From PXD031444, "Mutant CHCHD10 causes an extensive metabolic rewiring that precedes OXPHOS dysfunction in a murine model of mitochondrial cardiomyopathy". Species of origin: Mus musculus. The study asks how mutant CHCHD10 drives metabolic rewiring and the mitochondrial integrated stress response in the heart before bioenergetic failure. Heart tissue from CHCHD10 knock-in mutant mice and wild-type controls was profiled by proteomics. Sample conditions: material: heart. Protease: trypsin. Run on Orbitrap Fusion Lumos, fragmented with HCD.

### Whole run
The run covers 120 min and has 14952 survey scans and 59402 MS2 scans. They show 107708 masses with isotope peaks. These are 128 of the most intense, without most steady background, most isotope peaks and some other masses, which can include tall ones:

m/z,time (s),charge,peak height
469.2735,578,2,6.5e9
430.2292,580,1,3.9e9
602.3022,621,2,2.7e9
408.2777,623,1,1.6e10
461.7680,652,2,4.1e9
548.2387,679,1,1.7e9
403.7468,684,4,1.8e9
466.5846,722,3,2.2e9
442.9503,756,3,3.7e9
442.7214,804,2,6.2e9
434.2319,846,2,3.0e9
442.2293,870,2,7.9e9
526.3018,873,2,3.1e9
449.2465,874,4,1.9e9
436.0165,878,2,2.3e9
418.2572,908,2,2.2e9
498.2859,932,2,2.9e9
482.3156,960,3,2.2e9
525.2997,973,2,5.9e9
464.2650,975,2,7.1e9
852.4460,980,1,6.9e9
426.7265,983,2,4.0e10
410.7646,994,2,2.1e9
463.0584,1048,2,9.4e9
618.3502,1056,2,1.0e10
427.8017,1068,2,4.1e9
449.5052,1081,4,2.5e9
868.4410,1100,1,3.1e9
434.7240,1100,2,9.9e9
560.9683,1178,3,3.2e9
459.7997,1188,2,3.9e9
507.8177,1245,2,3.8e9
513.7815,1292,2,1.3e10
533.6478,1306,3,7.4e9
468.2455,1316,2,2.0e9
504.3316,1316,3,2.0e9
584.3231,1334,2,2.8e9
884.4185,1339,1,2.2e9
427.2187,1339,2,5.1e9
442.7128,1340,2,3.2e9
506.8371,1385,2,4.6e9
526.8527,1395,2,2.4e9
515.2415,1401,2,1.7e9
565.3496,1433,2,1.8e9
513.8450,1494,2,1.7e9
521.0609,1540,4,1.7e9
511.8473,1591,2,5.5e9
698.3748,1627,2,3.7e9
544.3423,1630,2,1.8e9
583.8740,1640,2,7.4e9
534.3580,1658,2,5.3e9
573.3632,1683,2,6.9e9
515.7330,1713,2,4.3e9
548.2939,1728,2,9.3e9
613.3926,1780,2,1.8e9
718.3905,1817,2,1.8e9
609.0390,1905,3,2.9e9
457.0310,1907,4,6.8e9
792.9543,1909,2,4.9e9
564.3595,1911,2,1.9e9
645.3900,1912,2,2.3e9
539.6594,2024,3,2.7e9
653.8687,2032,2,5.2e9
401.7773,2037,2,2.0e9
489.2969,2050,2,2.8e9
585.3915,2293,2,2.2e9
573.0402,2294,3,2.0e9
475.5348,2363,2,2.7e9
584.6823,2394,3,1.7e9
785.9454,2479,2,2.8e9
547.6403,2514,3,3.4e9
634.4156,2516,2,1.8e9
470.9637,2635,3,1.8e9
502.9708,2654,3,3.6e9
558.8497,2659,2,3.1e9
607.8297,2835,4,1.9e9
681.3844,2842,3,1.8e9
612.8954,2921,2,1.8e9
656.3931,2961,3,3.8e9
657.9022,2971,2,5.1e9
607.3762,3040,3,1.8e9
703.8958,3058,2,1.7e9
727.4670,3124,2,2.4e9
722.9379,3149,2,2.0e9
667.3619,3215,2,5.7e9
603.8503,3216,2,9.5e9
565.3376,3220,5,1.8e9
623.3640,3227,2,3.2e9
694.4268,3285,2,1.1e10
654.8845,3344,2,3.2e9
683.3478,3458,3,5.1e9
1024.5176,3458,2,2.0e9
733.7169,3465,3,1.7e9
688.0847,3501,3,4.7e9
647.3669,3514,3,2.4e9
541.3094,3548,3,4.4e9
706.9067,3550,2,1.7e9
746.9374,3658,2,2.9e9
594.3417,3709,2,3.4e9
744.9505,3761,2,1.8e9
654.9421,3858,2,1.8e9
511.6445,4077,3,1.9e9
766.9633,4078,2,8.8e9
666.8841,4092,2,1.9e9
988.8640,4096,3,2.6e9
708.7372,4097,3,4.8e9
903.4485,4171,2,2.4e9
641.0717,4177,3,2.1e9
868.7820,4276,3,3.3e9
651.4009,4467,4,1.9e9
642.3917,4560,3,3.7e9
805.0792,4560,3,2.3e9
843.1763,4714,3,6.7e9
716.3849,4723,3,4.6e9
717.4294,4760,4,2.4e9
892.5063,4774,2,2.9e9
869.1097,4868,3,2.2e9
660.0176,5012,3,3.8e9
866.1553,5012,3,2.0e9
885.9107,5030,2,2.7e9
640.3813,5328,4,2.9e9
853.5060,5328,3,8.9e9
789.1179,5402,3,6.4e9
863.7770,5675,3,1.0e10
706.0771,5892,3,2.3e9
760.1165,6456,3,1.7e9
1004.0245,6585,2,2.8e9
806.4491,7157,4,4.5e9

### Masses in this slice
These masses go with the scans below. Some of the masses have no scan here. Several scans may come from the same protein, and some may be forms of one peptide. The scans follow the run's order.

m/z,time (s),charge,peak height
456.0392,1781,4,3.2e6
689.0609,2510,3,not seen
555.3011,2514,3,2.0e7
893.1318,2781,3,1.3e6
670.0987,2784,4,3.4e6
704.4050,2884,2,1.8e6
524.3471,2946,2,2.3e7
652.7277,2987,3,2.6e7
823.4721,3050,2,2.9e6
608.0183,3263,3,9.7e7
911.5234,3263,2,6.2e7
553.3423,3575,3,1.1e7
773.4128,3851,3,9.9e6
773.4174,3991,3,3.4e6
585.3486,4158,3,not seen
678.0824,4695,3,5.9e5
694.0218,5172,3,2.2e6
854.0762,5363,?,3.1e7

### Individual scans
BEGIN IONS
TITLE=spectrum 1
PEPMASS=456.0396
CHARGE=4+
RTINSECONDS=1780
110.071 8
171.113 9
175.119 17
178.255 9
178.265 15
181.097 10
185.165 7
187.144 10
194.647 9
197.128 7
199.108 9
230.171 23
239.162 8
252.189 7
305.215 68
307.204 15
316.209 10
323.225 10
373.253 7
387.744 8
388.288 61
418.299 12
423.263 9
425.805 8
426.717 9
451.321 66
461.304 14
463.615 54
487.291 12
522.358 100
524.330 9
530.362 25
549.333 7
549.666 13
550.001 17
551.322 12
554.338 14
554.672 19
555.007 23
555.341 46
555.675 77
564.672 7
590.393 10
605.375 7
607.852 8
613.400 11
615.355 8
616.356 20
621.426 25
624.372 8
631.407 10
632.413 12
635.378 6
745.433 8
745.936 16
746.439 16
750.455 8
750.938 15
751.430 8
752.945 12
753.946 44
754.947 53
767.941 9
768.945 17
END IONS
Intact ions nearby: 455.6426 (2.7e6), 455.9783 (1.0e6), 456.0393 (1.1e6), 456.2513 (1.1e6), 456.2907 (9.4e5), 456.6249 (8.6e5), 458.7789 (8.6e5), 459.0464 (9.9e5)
Sequence: [TMTpro]-LRAEAQQLRK[TMTpro]
Confidence: probable, 90%
From: Hsp90 co-chaperone Cdc37 (Cdc37, Q61081)
Annotated peaks:
- 305.215: intact tag
- 451.321: y1
- 487.291: b6^2
- 551.322: b7^2
- 418.299: b1
- 590.393: y2-NH3
- 323.225: b3^2
- 524.330: y6^2
- 423.263: b5^2
- 624.372: y8^2
- 387.744: b4^2

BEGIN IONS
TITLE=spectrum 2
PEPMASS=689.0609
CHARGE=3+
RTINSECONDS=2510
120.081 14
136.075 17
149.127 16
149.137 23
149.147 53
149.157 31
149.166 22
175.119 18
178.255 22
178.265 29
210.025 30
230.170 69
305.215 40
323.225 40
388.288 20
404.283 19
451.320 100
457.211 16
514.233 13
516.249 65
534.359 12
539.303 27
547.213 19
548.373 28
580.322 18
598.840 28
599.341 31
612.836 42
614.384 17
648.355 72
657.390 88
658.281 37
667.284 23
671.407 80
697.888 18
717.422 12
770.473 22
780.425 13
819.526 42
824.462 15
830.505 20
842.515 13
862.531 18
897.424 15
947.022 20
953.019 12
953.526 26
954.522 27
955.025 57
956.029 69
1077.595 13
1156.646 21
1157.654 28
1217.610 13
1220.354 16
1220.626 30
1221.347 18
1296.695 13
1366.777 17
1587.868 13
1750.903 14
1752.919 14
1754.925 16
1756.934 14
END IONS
Sequence: [TMTpro]-SRVTQSNFAVGYK[TMTpro]
Confidence: confident, 99%
From: Non-selective voltage-gated ion channel VDAC1 (Vdac1, Q60932)
Annotated peaks:
- 451.320: y1
- 671.407: y3
- 648.355: b9^2
- 612.836: b8^2
- 305.215: intact tag
- 539.303: b7^2
- 770.473: y4
- 697.888: b10^2
- 136.075: imm Y
- 614.384: y2
- 120.081: imm F
- 1077.595: b7

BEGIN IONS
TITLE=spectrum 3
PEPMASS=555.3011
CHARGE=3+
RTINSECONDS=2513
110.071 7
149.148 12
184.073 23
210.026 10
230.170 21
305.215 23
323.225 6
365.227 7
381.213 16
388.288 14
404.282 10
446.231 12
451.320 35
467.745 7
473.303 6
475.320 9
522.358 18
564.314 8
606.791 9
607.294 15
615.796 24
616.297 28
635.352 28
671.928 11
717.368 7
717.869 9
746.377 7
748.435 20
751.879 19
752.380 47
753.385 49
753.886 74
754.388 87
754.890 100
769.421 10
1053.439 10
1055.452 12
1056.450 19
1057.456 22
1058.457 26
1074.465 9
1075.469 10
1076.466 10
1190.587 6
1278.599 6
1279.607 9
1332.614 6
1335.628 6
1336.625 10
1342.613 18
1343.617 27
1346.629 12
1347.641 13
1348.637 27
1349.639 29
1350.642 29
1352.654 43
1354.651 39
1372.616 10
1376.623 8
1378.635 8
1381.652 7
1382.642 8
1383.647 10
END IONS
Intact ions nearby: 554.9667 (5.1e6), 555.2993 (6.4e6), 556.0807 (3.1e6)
Sequence: [TMTpro]-VC[Carbamidomethyl]ALM[Oxidation]SC[Carbamidomethyl]AK[TMTpro]
Confidence: probable, 90%
From: Aldo-keto reductase family 1 member B1 (Akr1b1, P45376)
Annotated peaks:
- 451.320: y1
- 635.352: b3
- 305.215: intact tag
- 748.435: b4
- 522.358: y2
- 404.282: b1
- 769.421: y4
- 564.314: b2

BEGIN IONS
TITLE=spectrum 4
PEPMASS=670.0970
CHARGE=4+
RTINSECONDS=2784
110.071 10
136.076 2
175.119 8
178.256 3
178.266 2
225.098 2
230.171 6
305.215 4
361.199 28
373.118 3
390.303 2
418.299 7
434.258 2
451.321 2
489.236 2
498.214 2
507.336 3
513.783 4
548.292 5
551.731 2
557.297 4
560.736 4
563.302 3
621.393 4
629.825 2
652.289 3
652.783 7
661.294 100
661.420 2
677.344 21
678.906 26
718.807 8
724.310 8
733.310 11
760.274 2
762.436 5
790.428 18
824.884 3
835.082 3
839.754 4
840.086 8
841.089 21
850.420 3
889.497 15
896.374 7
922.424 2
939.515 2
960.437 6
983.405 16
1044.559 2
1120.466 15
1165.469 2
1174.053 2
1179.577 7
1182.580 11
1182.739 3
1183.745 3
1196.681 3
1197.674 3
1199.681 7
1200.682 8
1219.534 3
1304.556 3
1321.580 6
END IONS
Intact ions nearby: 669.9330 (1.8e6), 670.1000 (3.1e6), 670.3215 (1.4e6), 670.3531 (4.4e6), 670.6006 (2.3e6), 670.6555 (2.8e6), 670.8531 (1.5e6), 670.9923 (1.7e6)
Sequence: [TMTpro]-IYK[TMTpro]LDDPSC[Carbamidomethyl]PRPEC[Carbamidomethyl]YR
Confidence: confident, 99%
From: Eukaryotic translation initiation factor 2 subunit 3, X-linked (Eif2s3x, Q9Z0N1)
Annotated peaks:
- 661.294: y10^2
- 678.906: b6^2
- 1120.466: y8-NH3
- 718.807: y11^2
- 175.119: y1
- 724.310: y5
- 418.299: b1
- 652.783: y10-NH3^2
- 1321.580: y10
- 960.437: y7-NH3
- 762.436: b8-NH3^2
- 560.736: y8-NH3^2
- 621.393: b5^2
- 305.215: intact tag
- 507.336: b3^2
- 652.289: y10-H2O^2
- 1304.556: y10-NH3
- 498.214: y3
- 489.236: y7^2
- 136.076: imm Y
- 661.420: internal K[TMTpro]LD
- 390.303: a1

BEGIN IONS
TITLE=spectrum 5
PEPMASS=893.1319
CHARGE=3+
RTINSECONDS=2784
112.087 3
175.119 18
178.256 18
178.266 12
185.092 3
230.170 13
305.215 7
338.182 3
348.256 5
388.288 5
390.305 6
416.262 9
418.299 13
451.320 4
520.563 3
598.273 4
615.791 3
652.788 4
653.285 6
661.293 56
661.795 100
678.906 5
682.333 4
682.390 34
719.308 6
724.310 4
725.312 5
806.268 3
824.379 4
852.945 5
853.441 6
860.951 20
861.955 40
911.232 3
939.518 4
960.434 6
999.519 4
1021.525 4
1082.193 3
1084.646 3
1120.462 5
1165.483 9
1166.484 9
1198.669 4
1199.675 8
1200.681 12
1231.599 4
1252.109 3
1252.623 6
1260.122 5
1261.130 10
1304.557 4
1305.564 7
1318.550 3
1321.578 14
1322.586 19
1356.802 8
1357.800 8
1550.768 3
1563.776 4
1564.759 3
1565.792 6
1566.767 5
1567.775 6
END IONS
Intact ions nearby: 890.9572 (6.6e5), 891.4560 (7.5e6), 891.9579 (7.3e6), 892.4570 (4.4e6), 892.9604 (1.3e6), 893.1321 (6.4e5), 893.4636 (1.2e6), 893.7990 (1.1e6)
The same neutral mass as scan 4, at another charge and at about the same time. Shared peaks include scan 4's b1, b6^2, y1, y5, y10 and y10^2.
Sequence: [TMTpro]-IYK[TMTpro]LDDPSC[Carbamidomethyl]PRPEC[Carbamidomethyl]YR
Confidence: probable, 90%
From: Eukaryotic translation initiation factor 2 subunit 3, X-linked (Eif2s3x, Q9Z0N1)
Annotated peaks:
- 661.293: y10^2
- 1322.586: y10 M+1
- 175.119: y1
- 1321.578: y10
- 418.299: b1
- 1357.800: b6 M+1
- 1356.802: b6
- 1305.564: y10-NH3 M+1
- 305.215: intact tag
- 390.305: a1
- 960.434: y7-NH3
- 678.906: b6^2
- 1120.462: y8-NH3
- 724.310: y5
- 1304.557: y10-NH3
- 598.273: internal PSC[Carbamidomethyl]PR
- 338.182: y2
- 112.087: imm R-NH3

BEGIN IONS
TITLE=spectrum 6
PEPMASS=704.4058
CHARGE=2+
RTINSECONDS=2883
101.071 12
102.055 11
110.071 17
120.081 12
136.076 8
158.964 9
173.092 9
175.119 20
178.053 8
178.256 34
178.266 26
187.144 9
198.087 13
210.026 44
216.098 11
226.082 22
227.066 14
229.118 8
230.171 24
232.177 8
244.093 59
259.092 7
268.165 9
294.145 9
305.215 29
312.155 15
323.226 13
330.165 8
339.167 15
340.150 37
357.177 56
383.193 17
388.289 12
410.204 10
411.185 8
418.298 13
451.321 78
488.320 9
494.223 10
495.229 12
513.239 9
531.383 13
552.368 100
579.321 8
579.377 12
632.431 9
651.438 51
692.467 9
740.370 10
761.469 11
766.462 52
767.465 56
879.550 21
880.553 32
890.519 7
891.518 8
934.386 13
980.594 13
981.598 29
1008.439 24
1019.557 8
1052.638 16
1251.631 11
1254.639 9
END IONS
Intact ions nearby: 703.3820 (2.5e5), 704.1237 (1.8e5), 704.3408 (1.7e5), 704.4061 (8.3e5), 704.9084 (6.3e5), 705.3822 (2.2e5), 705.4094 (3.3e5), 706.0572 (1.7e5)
Sequence: QDLATLDVTK[TMTpro]
Confidence: confident, 99%
From: Eukaryotic translation initiation factor 2 subunit 3, X-linked (Eif2s3x, Q9Z0N1) (or a close relative)
Annotated peaks:
- 552.368: y2
- 451.321: y1
- 244.093: b2
- 357.177: b3
- 766.462: y4
- 651.438: y3
- 340.150: b3-NH3
- 305.215: intact tag
- 226.082: b2-H2O
- 879.550: y5
- 312.155: internal TLD-H2O
- 339.167: b3-H2O
- 227.066: b2-NH3
- 980.594: y6
- 101.071: a1
- 216.098: a2
- 410.204: b4-H2O
- 173.092: internal AT
- 229.118: internal DL
- 330.165: internal TLD
- 411.185: b4-NH3

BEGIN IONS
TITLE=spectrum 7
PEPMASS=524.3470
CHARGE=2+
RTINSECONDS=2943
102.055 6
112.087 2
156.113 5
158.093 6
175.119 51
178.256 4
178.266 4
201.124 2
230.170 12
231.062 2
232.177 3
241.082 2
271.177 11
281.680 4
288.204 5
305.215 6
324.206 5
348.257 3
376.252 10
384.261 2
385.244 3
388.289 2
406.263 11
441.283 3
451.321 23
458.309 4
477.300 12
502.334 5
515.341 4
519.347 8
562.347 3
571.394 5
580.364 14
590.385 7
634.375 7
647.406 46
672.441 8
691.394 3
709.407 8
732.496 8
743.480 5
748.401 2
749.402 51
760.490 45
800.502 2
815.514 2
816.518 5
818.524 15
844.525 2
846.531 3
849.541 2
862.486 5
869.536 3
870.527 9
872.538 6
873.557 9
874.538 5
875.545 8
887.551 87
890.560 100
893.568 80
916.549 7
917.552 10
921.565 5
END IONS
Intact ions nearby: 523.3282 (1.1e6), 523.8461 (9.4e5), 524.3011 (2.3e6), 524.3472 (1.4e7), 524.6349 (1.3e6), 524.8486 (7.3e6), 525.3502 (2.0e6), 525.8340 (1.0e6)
Sequence: [TMTpro]-ATIGLIR
Confidence: probable, 95%
From: Junction plakoglobin (Jup, Q02257) (or a close relative)
Annotated peaks:
- 175.119: y1
- 647.406: b4
- 760.490: b5
- 477.300: b2
- 271.177: y2-NH3
- 376.252: b1
- 672.441: y6
- 732.496: a5
- 590.385: b3
- 158.093: y1-NH3
- 305.215: intact tag
- 288.204: y2
- 571.394: y5
- 515.341: precursor-H2O^2
- 458.309: y4
- 441.283: y4-NH3
- 385.244: internal TIGL
- 348.257: a1
- 112.087: imm R-NH3
- 384.261: y3-NH3
Another precursor seems to contribute: [TMTpro]-TIDDLEEK[TMTpro] [z=3] - y1 451.321, b2 519.347, y2 580.364, b3 634.375, y3 709.407, b4 749.402, b5 862.486

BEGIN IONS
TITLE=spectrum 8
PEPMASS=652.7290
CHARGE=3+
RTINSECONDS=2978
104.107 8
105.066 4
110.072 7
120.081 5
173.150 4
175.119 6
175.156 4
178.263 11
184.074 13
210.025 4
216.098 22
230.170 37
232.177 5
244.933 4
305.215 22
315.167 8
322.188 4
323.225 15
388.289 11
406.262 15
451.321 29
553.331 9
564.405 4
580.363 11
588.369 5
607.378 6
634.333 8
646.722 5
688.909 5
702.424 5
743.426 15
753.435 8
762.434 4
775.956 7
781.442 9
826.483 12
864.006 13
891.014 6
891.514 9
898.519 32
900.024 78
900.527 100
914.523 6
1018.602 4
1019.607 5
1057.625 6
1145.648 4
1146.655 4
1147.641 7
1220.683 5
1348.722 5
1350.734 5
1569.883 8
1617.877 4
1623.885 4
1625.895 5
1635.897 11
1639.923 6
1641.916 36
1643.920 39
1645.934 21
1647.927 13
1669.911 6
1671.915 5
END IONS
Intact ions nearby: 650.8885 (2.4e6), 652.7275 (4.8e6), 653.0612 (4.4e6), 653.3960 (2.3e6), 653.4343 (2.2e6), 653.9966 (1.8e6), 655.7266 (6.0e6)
Sequence: [TMTpro]-TFVEK[TMTpro]YEK[TMTpro]
Confidence: confident, 99%
From: Hsp90 co-chaperone Cdc37 (Cdc37, Q61081)
Annotated peaks:
- 451.321: y1
- 305.215: intact tag
- 406.262: b1
- 743.426: y3
- 580.363: y2
- 781.442: b4
- 553.331: b2
- 753.435: b7^2
- 775.956: y7^2
- 607.378: b5^2
- 588.369: y4^2
- 702.424: y6^2
- 120.081: imm F
- 688.909: b6^2
- 646.722: precursor-H2O^3

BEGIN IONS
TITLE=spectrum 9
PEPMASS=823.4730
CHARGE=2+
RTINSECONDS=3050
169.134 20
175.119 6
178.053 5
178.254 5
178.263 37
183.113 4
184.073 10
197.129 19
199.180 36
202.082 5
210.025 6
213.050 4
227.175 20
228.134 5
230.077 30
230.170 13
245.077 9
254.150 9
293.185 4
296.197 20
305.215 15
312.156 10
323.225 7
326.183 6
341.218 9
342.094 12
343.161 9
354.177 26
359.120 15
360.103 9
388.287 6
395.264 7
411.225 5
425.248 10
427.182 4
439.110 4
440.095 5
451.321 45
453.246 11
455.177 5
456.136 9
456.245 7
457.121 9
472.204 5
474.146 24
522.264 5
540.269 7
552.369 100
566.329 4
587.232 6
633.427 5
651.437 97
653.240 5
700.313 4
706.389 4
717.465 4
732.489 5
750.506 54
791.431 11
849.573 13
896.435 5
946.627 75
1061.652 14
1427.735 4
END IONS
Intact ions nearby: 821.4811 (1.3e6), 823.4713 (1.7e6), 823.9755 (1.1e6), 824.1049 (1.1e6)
Sequence: LLNDEDPVVVTK[TMTpro]
Confidence: confident, 99%
From: Junction plakoglobin (Jup, Q02257)
Annotated peaks:
- 552.369: y2
- 651.437: y3
- 946.627: y6
- 750.506: y4
- 451.321: y1
- 199.180: a2
- 230.077: internal ND
- 474.146: internal NDED
- 296.197: internal PVV
- 227.175: b2
- 169.134: internal PV-CO
- 197.129: internal PV
- 359.120: internal NDE
- 305.215: intact tag
- 1061.652: y7
- 849.573: y5
- 342.094: internal DED-H2O
- 312.156: internal DPV
- 360.103: internal DED
- 341.218: b3
- 245.077: internal DE
- 343.161: internal LND
- 395.264: internal PVVV
- 456.245: b4
- 411.225: internal DPVV
- 472.204: internal LNDE
- 896.435: b8
- 202.082: internal ND-CO
- 633.427: y3-H2O
- 228.134: internal LN
- 732.489: y4-H2O
- 700.313: b6

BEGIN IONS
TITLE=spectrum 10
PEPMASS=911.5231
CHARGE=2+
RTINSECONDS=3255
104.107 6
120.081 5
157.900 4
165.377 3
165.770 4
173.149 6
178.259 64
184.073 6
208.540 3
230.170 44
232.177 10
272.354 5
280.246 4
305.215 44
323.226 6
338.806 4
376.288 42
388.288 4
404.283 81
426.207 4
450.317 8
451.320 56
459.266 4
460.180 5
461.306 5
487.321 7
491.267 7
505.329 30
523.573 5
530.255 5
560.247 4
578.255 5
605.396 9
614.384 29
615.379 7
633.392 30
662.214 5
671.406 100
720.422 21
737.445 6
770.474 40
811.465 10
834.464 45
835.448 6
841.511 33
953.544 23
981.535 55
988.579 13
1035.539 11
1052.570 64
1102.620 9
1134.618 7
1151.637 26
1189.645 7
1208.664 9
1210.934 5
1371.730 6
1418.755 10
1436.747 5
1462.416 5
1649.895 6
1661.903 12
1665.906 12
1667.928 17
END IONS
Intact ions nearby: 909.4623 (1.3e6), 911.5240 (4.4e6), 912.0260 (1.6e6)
Compared with scan 2, the neutral mass is about 243.13 Da lighter. The peaks in common include scan 2's y1, y2, y3 and y4. Moved by the same mass: that scan's b7 to 834.464 (b5 here).
Sequence: [TMTpro]-VTQSNFAVGYK[TMTpro]
Confidence: confident, 99%
From: Non-selective voltage-gated ion channel VDAC1 (Vdac1, Q60932)
Annotated peaks:
- 671.406: y3
- 404.283: b1
- 1052.570: b7
- 451.320: y1
- 981.535: b6
- 834.464: b5
- 305.215: intact tag
- 376.288: a1
- 770.474: y4
- 841.511: y5
- 505.329: b2
- 633.392: b3
- 614.384: y2
- 1151.637: b8
- 953.544: a6
- 720.422: b4
- 988.579: y6
- 1035.539: b7-NH3
- 1418.755: y10
- 1102.620: y7
- 605.396: a3
- 1208.664: b9
- 1189.645: y8
- 615.379: b3-H2O
- 487.321: b2-H2O
- 1134.618: b8-NH3
- 1371.730: b10
- 120.081: imm F

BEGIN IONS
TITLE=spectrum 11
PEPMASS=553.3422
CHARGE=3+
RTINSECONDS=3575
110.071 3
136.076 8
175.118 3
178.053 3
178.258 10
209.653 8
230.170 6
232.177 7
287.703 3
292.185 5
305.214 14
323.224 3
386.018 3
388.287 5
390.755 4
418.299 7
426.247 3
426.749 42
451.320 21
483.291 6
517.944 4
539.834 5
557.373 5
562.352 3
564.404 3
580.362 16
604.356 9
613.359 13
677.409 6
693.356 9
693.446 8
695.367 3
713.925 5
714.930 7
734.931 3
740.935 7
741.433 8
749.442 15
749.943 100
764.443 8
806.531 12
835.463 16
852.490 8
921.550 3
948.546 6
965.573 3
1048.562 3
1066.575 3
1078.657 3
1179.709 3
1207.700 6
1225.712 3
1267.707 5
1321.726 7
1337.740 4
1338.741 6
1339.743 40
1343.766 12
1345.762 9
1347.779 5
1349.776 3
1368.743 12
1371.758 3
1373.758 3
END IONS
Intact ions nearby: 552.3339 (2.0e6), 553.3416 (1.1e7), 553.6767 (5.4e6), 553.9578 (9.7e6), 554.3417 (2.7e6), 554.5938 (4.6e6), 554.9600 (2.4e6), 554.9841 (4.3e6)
Sequence: [TMTpro]-LYRVEIEK[TMTpro]
Confidence: probable, 95%
From: Serine (or cysteine) peptidase inhibitor, clade B, member 6e (Serpinb6e, I7HJI3)
Annotated peaks:
- 451.320: y1
- 580.362: y2
- 305.214: intact tag
- 604.356: b7^2
- 693.446: y3
- 136.076: imm Y
- 418.299: b1
- 948.546: b5-NH3
- 1207.700: b7
- 483.291: b5^2
- 539.834: b6^2
- 562.352: y2-H2O
- 1078.657: b6
- 965.573: b5
- 1179.709: a7
- 921.550: y5

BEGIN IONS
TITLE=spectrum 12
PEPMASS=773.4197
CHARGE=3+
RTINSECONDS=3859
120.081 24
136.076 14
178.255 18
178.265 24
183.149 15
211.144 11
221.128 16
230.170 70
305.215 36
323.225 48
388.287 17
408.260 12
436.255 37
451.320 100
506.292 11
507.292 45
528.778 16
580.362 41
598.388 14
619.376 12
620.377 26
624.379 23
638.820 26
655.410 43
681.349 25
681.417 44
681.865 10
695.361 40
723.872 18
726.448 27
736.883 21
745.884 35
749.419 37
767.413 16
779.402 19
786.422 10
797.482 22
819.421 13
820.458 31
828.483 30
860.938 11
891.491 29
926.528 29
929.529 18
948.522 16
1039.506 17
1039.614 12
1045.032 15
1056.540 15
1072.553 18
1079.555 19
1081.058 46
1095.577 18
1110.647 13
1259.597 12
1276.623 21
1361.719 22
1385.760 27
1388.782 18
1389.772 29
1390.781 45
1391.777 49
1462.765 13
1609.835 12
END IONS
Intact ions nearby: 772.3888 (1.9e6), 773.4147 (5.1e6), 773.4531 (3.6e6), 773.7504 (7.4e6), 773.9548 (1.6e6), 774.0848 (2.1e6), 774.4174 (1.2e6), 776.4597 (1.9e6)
Sequence: [TMTpro]-YRW[Oxidation]TEYGLTFTEK[TMTpro]
Confidence: likely, 70%
From: Non-selective voltage-gated ion channel VDAC1 (Vdac1, Q60932), if the peptide is right
Annotated peaks:
- 451.320: y1
- 681.417: y3
- 580.362: y2
- 695.361: b8^2
- 305.215: intact tag
- 745.884: b9^2
- 828.483: y4
- 638.820: b7^2
- 120.081: imm F
- 624.379: b2
- 736.883: b9-H2O^2
- 1276.623: b7
- 929.529: y5
- 1039.506: b5-NH3
- 528.778: b5^2
- 767.413: precursor-H2O^3
- 1056.540: b5
- 136.076: imm Y
- 819.421: b10^2
- 1259.597: b7-NH3
- 860.938: b11-H2O^2

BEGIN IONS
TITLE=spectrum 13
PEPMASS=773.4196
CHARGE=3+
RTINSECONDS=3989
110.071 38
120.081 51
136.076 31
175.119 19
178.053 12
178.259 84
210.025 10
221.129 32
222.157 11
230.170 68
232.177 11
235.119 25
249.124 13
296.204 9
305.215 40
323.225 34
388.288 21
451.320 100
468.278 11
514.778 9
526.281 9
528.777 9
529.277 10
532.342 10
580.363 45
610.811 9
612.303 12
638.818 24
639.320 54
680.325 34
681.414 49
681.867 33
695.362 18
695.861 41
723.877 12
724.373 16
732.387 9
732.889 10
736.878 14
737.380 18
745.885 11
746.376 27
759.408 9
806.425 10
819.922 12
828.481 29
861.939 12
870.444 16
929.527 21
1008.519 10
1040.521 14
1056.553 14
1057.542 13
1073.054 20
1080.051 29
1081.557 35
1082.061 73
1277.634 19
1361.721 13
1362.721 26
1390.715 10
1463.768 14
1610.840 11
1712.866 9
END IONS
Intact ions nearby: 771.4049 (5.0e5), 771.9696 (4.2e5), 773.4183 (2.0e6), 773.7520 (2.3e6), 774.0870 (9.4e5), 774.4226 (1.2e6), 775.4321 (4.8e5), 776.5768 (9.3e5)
Sequence: [TMTpro]-YRW[Oxidation]TEYGLTFTEK[TMTpro]
Confidence: likely, 70%
From: Non-selective voltage-gated ion channel VDAC1 (Vdac1, Q60932), if the peptide is right
Annotated peaks:
- 451.320: y1
- 120.081: imm F
- 681.414: y3
- 580.363: y2
- 305.215: intact tag
- 136.076: imm Y
- 828.481: y4
- 638.818: b7^2
- 929.527: y5
- 737.380: b9-H2O^2 M+1
- 695.362: b8^2
- 736.878: b9-H2O^2
- 1056.553: b5
- 745.885: b9^2
- 468.278: b1
- 529.277: b5^2 M+1
- 528.777: b5^2

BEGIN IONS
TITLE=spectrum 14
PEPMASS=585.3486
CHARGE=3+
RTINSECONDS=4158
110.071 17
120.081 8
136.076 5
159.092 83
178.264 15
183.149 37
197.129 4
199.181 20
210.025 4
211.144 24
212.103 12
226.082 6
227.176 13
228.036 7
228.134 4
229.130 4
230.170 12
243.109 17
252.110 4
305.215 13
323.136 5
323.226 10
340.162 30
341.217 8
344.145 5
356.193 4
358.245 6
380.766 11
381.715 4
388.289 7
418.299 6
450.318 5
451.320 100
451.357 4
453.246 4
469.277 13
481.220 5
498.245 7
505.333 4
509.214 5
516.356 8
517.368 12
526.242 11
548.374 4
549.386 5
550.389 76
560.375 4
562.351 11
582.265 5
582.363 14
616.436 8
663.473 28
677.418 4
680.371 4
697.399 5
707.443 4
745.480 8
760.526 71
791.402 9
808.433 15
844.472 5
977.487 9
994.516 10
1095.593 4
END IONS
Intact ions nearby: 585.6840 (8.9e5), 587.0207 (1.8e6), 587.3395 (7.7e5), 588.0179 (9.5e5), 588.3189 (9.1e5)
Sequence: LLNQPNQWPLVK[TMTpro]
Confidence: confident, 99%
From: Junction plakoglobin (Jup, Q02257)
Annotated peaks:
- 451.320: y1
- 159.092: imm W
- 550.389: y2
- 760.526: y4
- 183.149: internal PL-CO
- 340.162: internal NQP
- 663.473: y3
- 211.144: internal PL
- 199.181: a2
- 243.109: internal NQ
- 808.433: b7
- 469.277: b4
- 227.176: b2
- 305.215: intact tag
- 212.103: internal PN
- 380.766: y4^2
- 526.242: internal PNQW
- 994.516: b8
- 791.402: b7-NH3
- 977.487: b8-NH3
- 341.217: b3
- 356.193: internal LNQ
- 228.134: internal LN
- 453.246: internal LNQP
- 680.371: b6

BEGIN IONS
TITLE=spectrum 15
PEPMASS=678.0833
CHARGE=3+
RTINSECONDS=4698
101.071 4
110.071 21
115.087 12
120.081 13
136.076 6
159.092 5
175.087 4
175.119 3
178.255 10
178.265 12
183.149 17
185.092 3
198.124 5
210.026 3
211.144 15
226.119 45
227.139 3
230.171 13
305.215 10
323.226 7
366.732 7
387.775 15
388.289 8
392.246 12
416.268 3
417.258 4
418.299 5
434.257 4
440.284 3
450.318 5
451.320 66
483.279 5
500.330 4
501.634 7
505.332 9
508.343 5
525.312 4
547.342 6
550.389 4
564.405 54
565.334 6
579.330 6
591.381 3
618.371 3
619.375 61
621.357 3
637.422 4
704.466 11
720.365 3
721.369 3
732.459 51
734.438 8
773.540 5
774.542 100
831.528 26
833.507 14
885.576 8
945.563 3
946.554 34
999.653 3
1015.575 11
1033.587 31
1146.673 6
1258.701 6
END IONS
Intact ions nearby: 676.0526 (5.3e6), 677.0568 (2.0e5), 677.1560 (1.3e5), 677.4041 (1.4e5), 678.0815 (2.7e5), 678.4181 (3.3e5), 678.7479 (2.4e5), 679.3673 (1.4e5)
Sequence: [TMTpro]-SLNLVDSPQPLLK[TMTpro]
Confidence: confident, 99%
From: Phosphorylase b kinase regulatory subunit alpha, liver isoform (Phka2, Q8BWJ3)
Annotated peaks:
- 774.542: y4
- 451.320: y1
- 619.375: b3
- 564.405: y2
- 732.459: b4
- 226.119: internal PQ
- 946.554: b6
- 1033.587: b7
- 831.528: b5
- 183.149: internal PL-CO
- 211.144: internal PL
- 387.775: y4^2
- 392.246: b1
- 1015.575: b7-H2O
- 704.466: a4
- 305.215: intact tag
- 505.332: b2
- 885.576: y5-NH3
- 1258.701: b9
- 198.124: internal PQ-CO
- 500.330: y6^2
- 101.071: imm Q
- 591.381: a3
- 185.092: internal SP
- 999.653: y6
- 440.284: internal LNLV

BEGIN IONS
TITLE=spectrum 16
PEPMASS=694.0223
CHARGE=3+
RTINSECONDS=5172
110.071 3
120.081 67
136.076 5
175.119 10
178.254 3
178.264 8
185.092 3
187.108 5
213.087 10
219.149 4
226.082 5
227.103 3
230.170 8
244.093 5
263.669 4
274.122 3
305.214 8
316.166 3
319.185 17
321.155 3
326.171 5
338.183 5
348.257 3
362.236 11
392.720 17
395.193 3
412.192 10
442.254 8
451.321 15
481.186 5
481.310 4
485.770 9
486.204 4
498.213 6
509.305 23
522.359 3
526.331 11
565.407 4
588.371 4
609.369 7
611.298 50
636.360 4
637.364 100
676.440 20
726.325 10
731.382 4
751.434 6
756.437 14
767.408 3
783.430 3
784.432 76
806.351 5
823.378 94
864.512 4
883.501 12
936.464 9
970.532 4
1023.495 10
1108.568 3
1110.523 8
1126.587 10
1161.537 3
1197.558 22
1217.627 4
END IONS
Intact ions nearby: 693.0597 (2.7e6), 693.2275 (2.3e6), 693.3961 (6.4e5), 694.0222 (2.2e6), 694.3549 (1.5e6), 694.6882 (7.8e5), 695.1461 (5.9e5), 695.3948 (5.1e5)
Sequence: [TMTpro]-GFQFVSSSLPDIC[Carbamidomethyl]YR
Confidence: confident, 99%
From: CCHC-type zinc finger nucleic acid binding protein (Cnbp, P53996)
Annotated peaks:
- 637.364: b3
- 823.378: y6
- 784.432: b4
- 120.081: imm F
- 611.298: y4
- 509.305: b2
- 1197.558: y10
- 756.437: a4
- 883.501: b5
- 362.236: b1
- 175.119: y1
- 412.192: y6^2
- 726.325: y5
- 1126.587: b8-H2O
- 213.087: internal PD
- 1023.495: y8
- 936.464: y7
- 1110.523: y9
- 305.214: intact tag
- 609.369: a3
- 498.213: y3
- 136.076: imm Y
- 806.351: y6-NH3
- 187.108: internal VS
- 338.183: y2
- 326.171: internal LPD
- 481.186: y3-NH3
- 481.310: a2
- 970.532: b6
- 486.204: internal PDIC[Carbamidomethyl]
- 274.122: internal IC[Carbamidomethyl]
- 321.155: y2-NH3
- 185.092: internal PD-CO
- 767.408: b4-NH3

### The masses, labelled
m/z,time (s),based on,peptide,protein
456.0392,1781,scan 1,[TMTpro]-LRAEAQQLRK[TMTpro],Cdc37
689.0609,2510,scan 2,[TMTpro]-SRVTQSNFAVGYK[TMTpro],Vdac1
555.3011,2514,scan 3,[TMTpro]-VC[Carbamidomethyl]ALM[Oxidation]SC[Carbamidomethyl]AK[TMTpro],Akr1b1
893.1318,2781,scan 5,[TMTpro]-IYK[TMTpro]LDDPSC[Carbamidomethyl]PRPEC[Carbamidomethyl]YR,Eif2s3x
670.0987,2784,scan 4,[TMTpro]-IYK[TMTpro]LDDPSC[Carbamidomethyl]PRPEC[Carbamidomethyl]YR,Eif2s3x
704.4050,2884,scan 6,QDLATLDVTK[TMTpro],Eif2s3x (or a close relative)
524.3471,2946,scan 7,[TMTpro]-ATIGLIR,Jup (or a close relative)
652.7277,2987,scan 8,[TMTpro]-TFVEK[TMTpro]YEK[TMTpro],Cdc37
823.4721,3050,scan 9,LLNDEDPVVVTK[TMTpro],Jup
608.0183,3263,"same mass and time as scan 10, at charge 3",[TMTpro]-VTQSNFAVGYK[TMTpro],Vdac1
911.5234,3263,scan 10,[TMTpro]-VTQSNFAVGYK[TMTpro],Vdac1
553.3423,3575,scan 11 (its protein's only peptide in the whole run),[TMTpro]-LYRVEIEK[TMTpro],Serpinb6e (rests on one peptide)
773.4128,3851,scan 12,[TMTpro]-YRW[Oxidation]TEYGLTFTEK[TMTpro] (uncertain),"Vdac1, if the peptide is right"
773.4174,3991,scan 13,[TMTpro]-YRW[Oxidation]TEYGLTFTEK[TMTpro] (uncertain),"Vdac1, if the peptide is right"
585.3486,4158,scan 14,LLNQPNQWPLVK[TMTpro],Jup
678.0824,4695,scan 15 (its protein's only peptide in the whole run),[TMTpro]-SLNLVDSPQPLLK[TMTpro],Phka2 (rests on one peptide)
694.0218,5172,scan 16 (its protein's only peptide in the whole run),[TMTpro]-GFQFVSSSLPDIC[Carbamidomethyl]YR,Cnbp (rests on one peptide)
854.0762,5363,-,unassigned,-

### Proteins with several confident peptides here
- Scans 1 and 8: 2 peptides of Hsp90 co-chaperone Cdc37 (Cdc37, Q61081). These scans cover residues 85-94 and 151-158 of its 379 residues.
- Scans 2 and 10: 2 peptides of Non-selective voltage-gated ion channel VDAC1 (Vdac1, Q60932). These scans cover residues 175-187 of its 296 residues. Scans 12 and 13 may belong here too.
- Scans 4, 5 and 6: 2 peptides of Eukaryotic translation initiation factor 2 subunit 3, X-linked (Eif2s3x, Q9Z0N1). These scans cover residues 18-27 and 88-103 of its 472 residues. 1 of the peptides could also come from a close relative.
- Scans 7, 9 and 14: 3 peptides of Junction plakoglobin (Jup, Q02257). These scans cover residues 150-161 and 488-506 of its 745 residues. 1 of the peptides could also come from a close relative.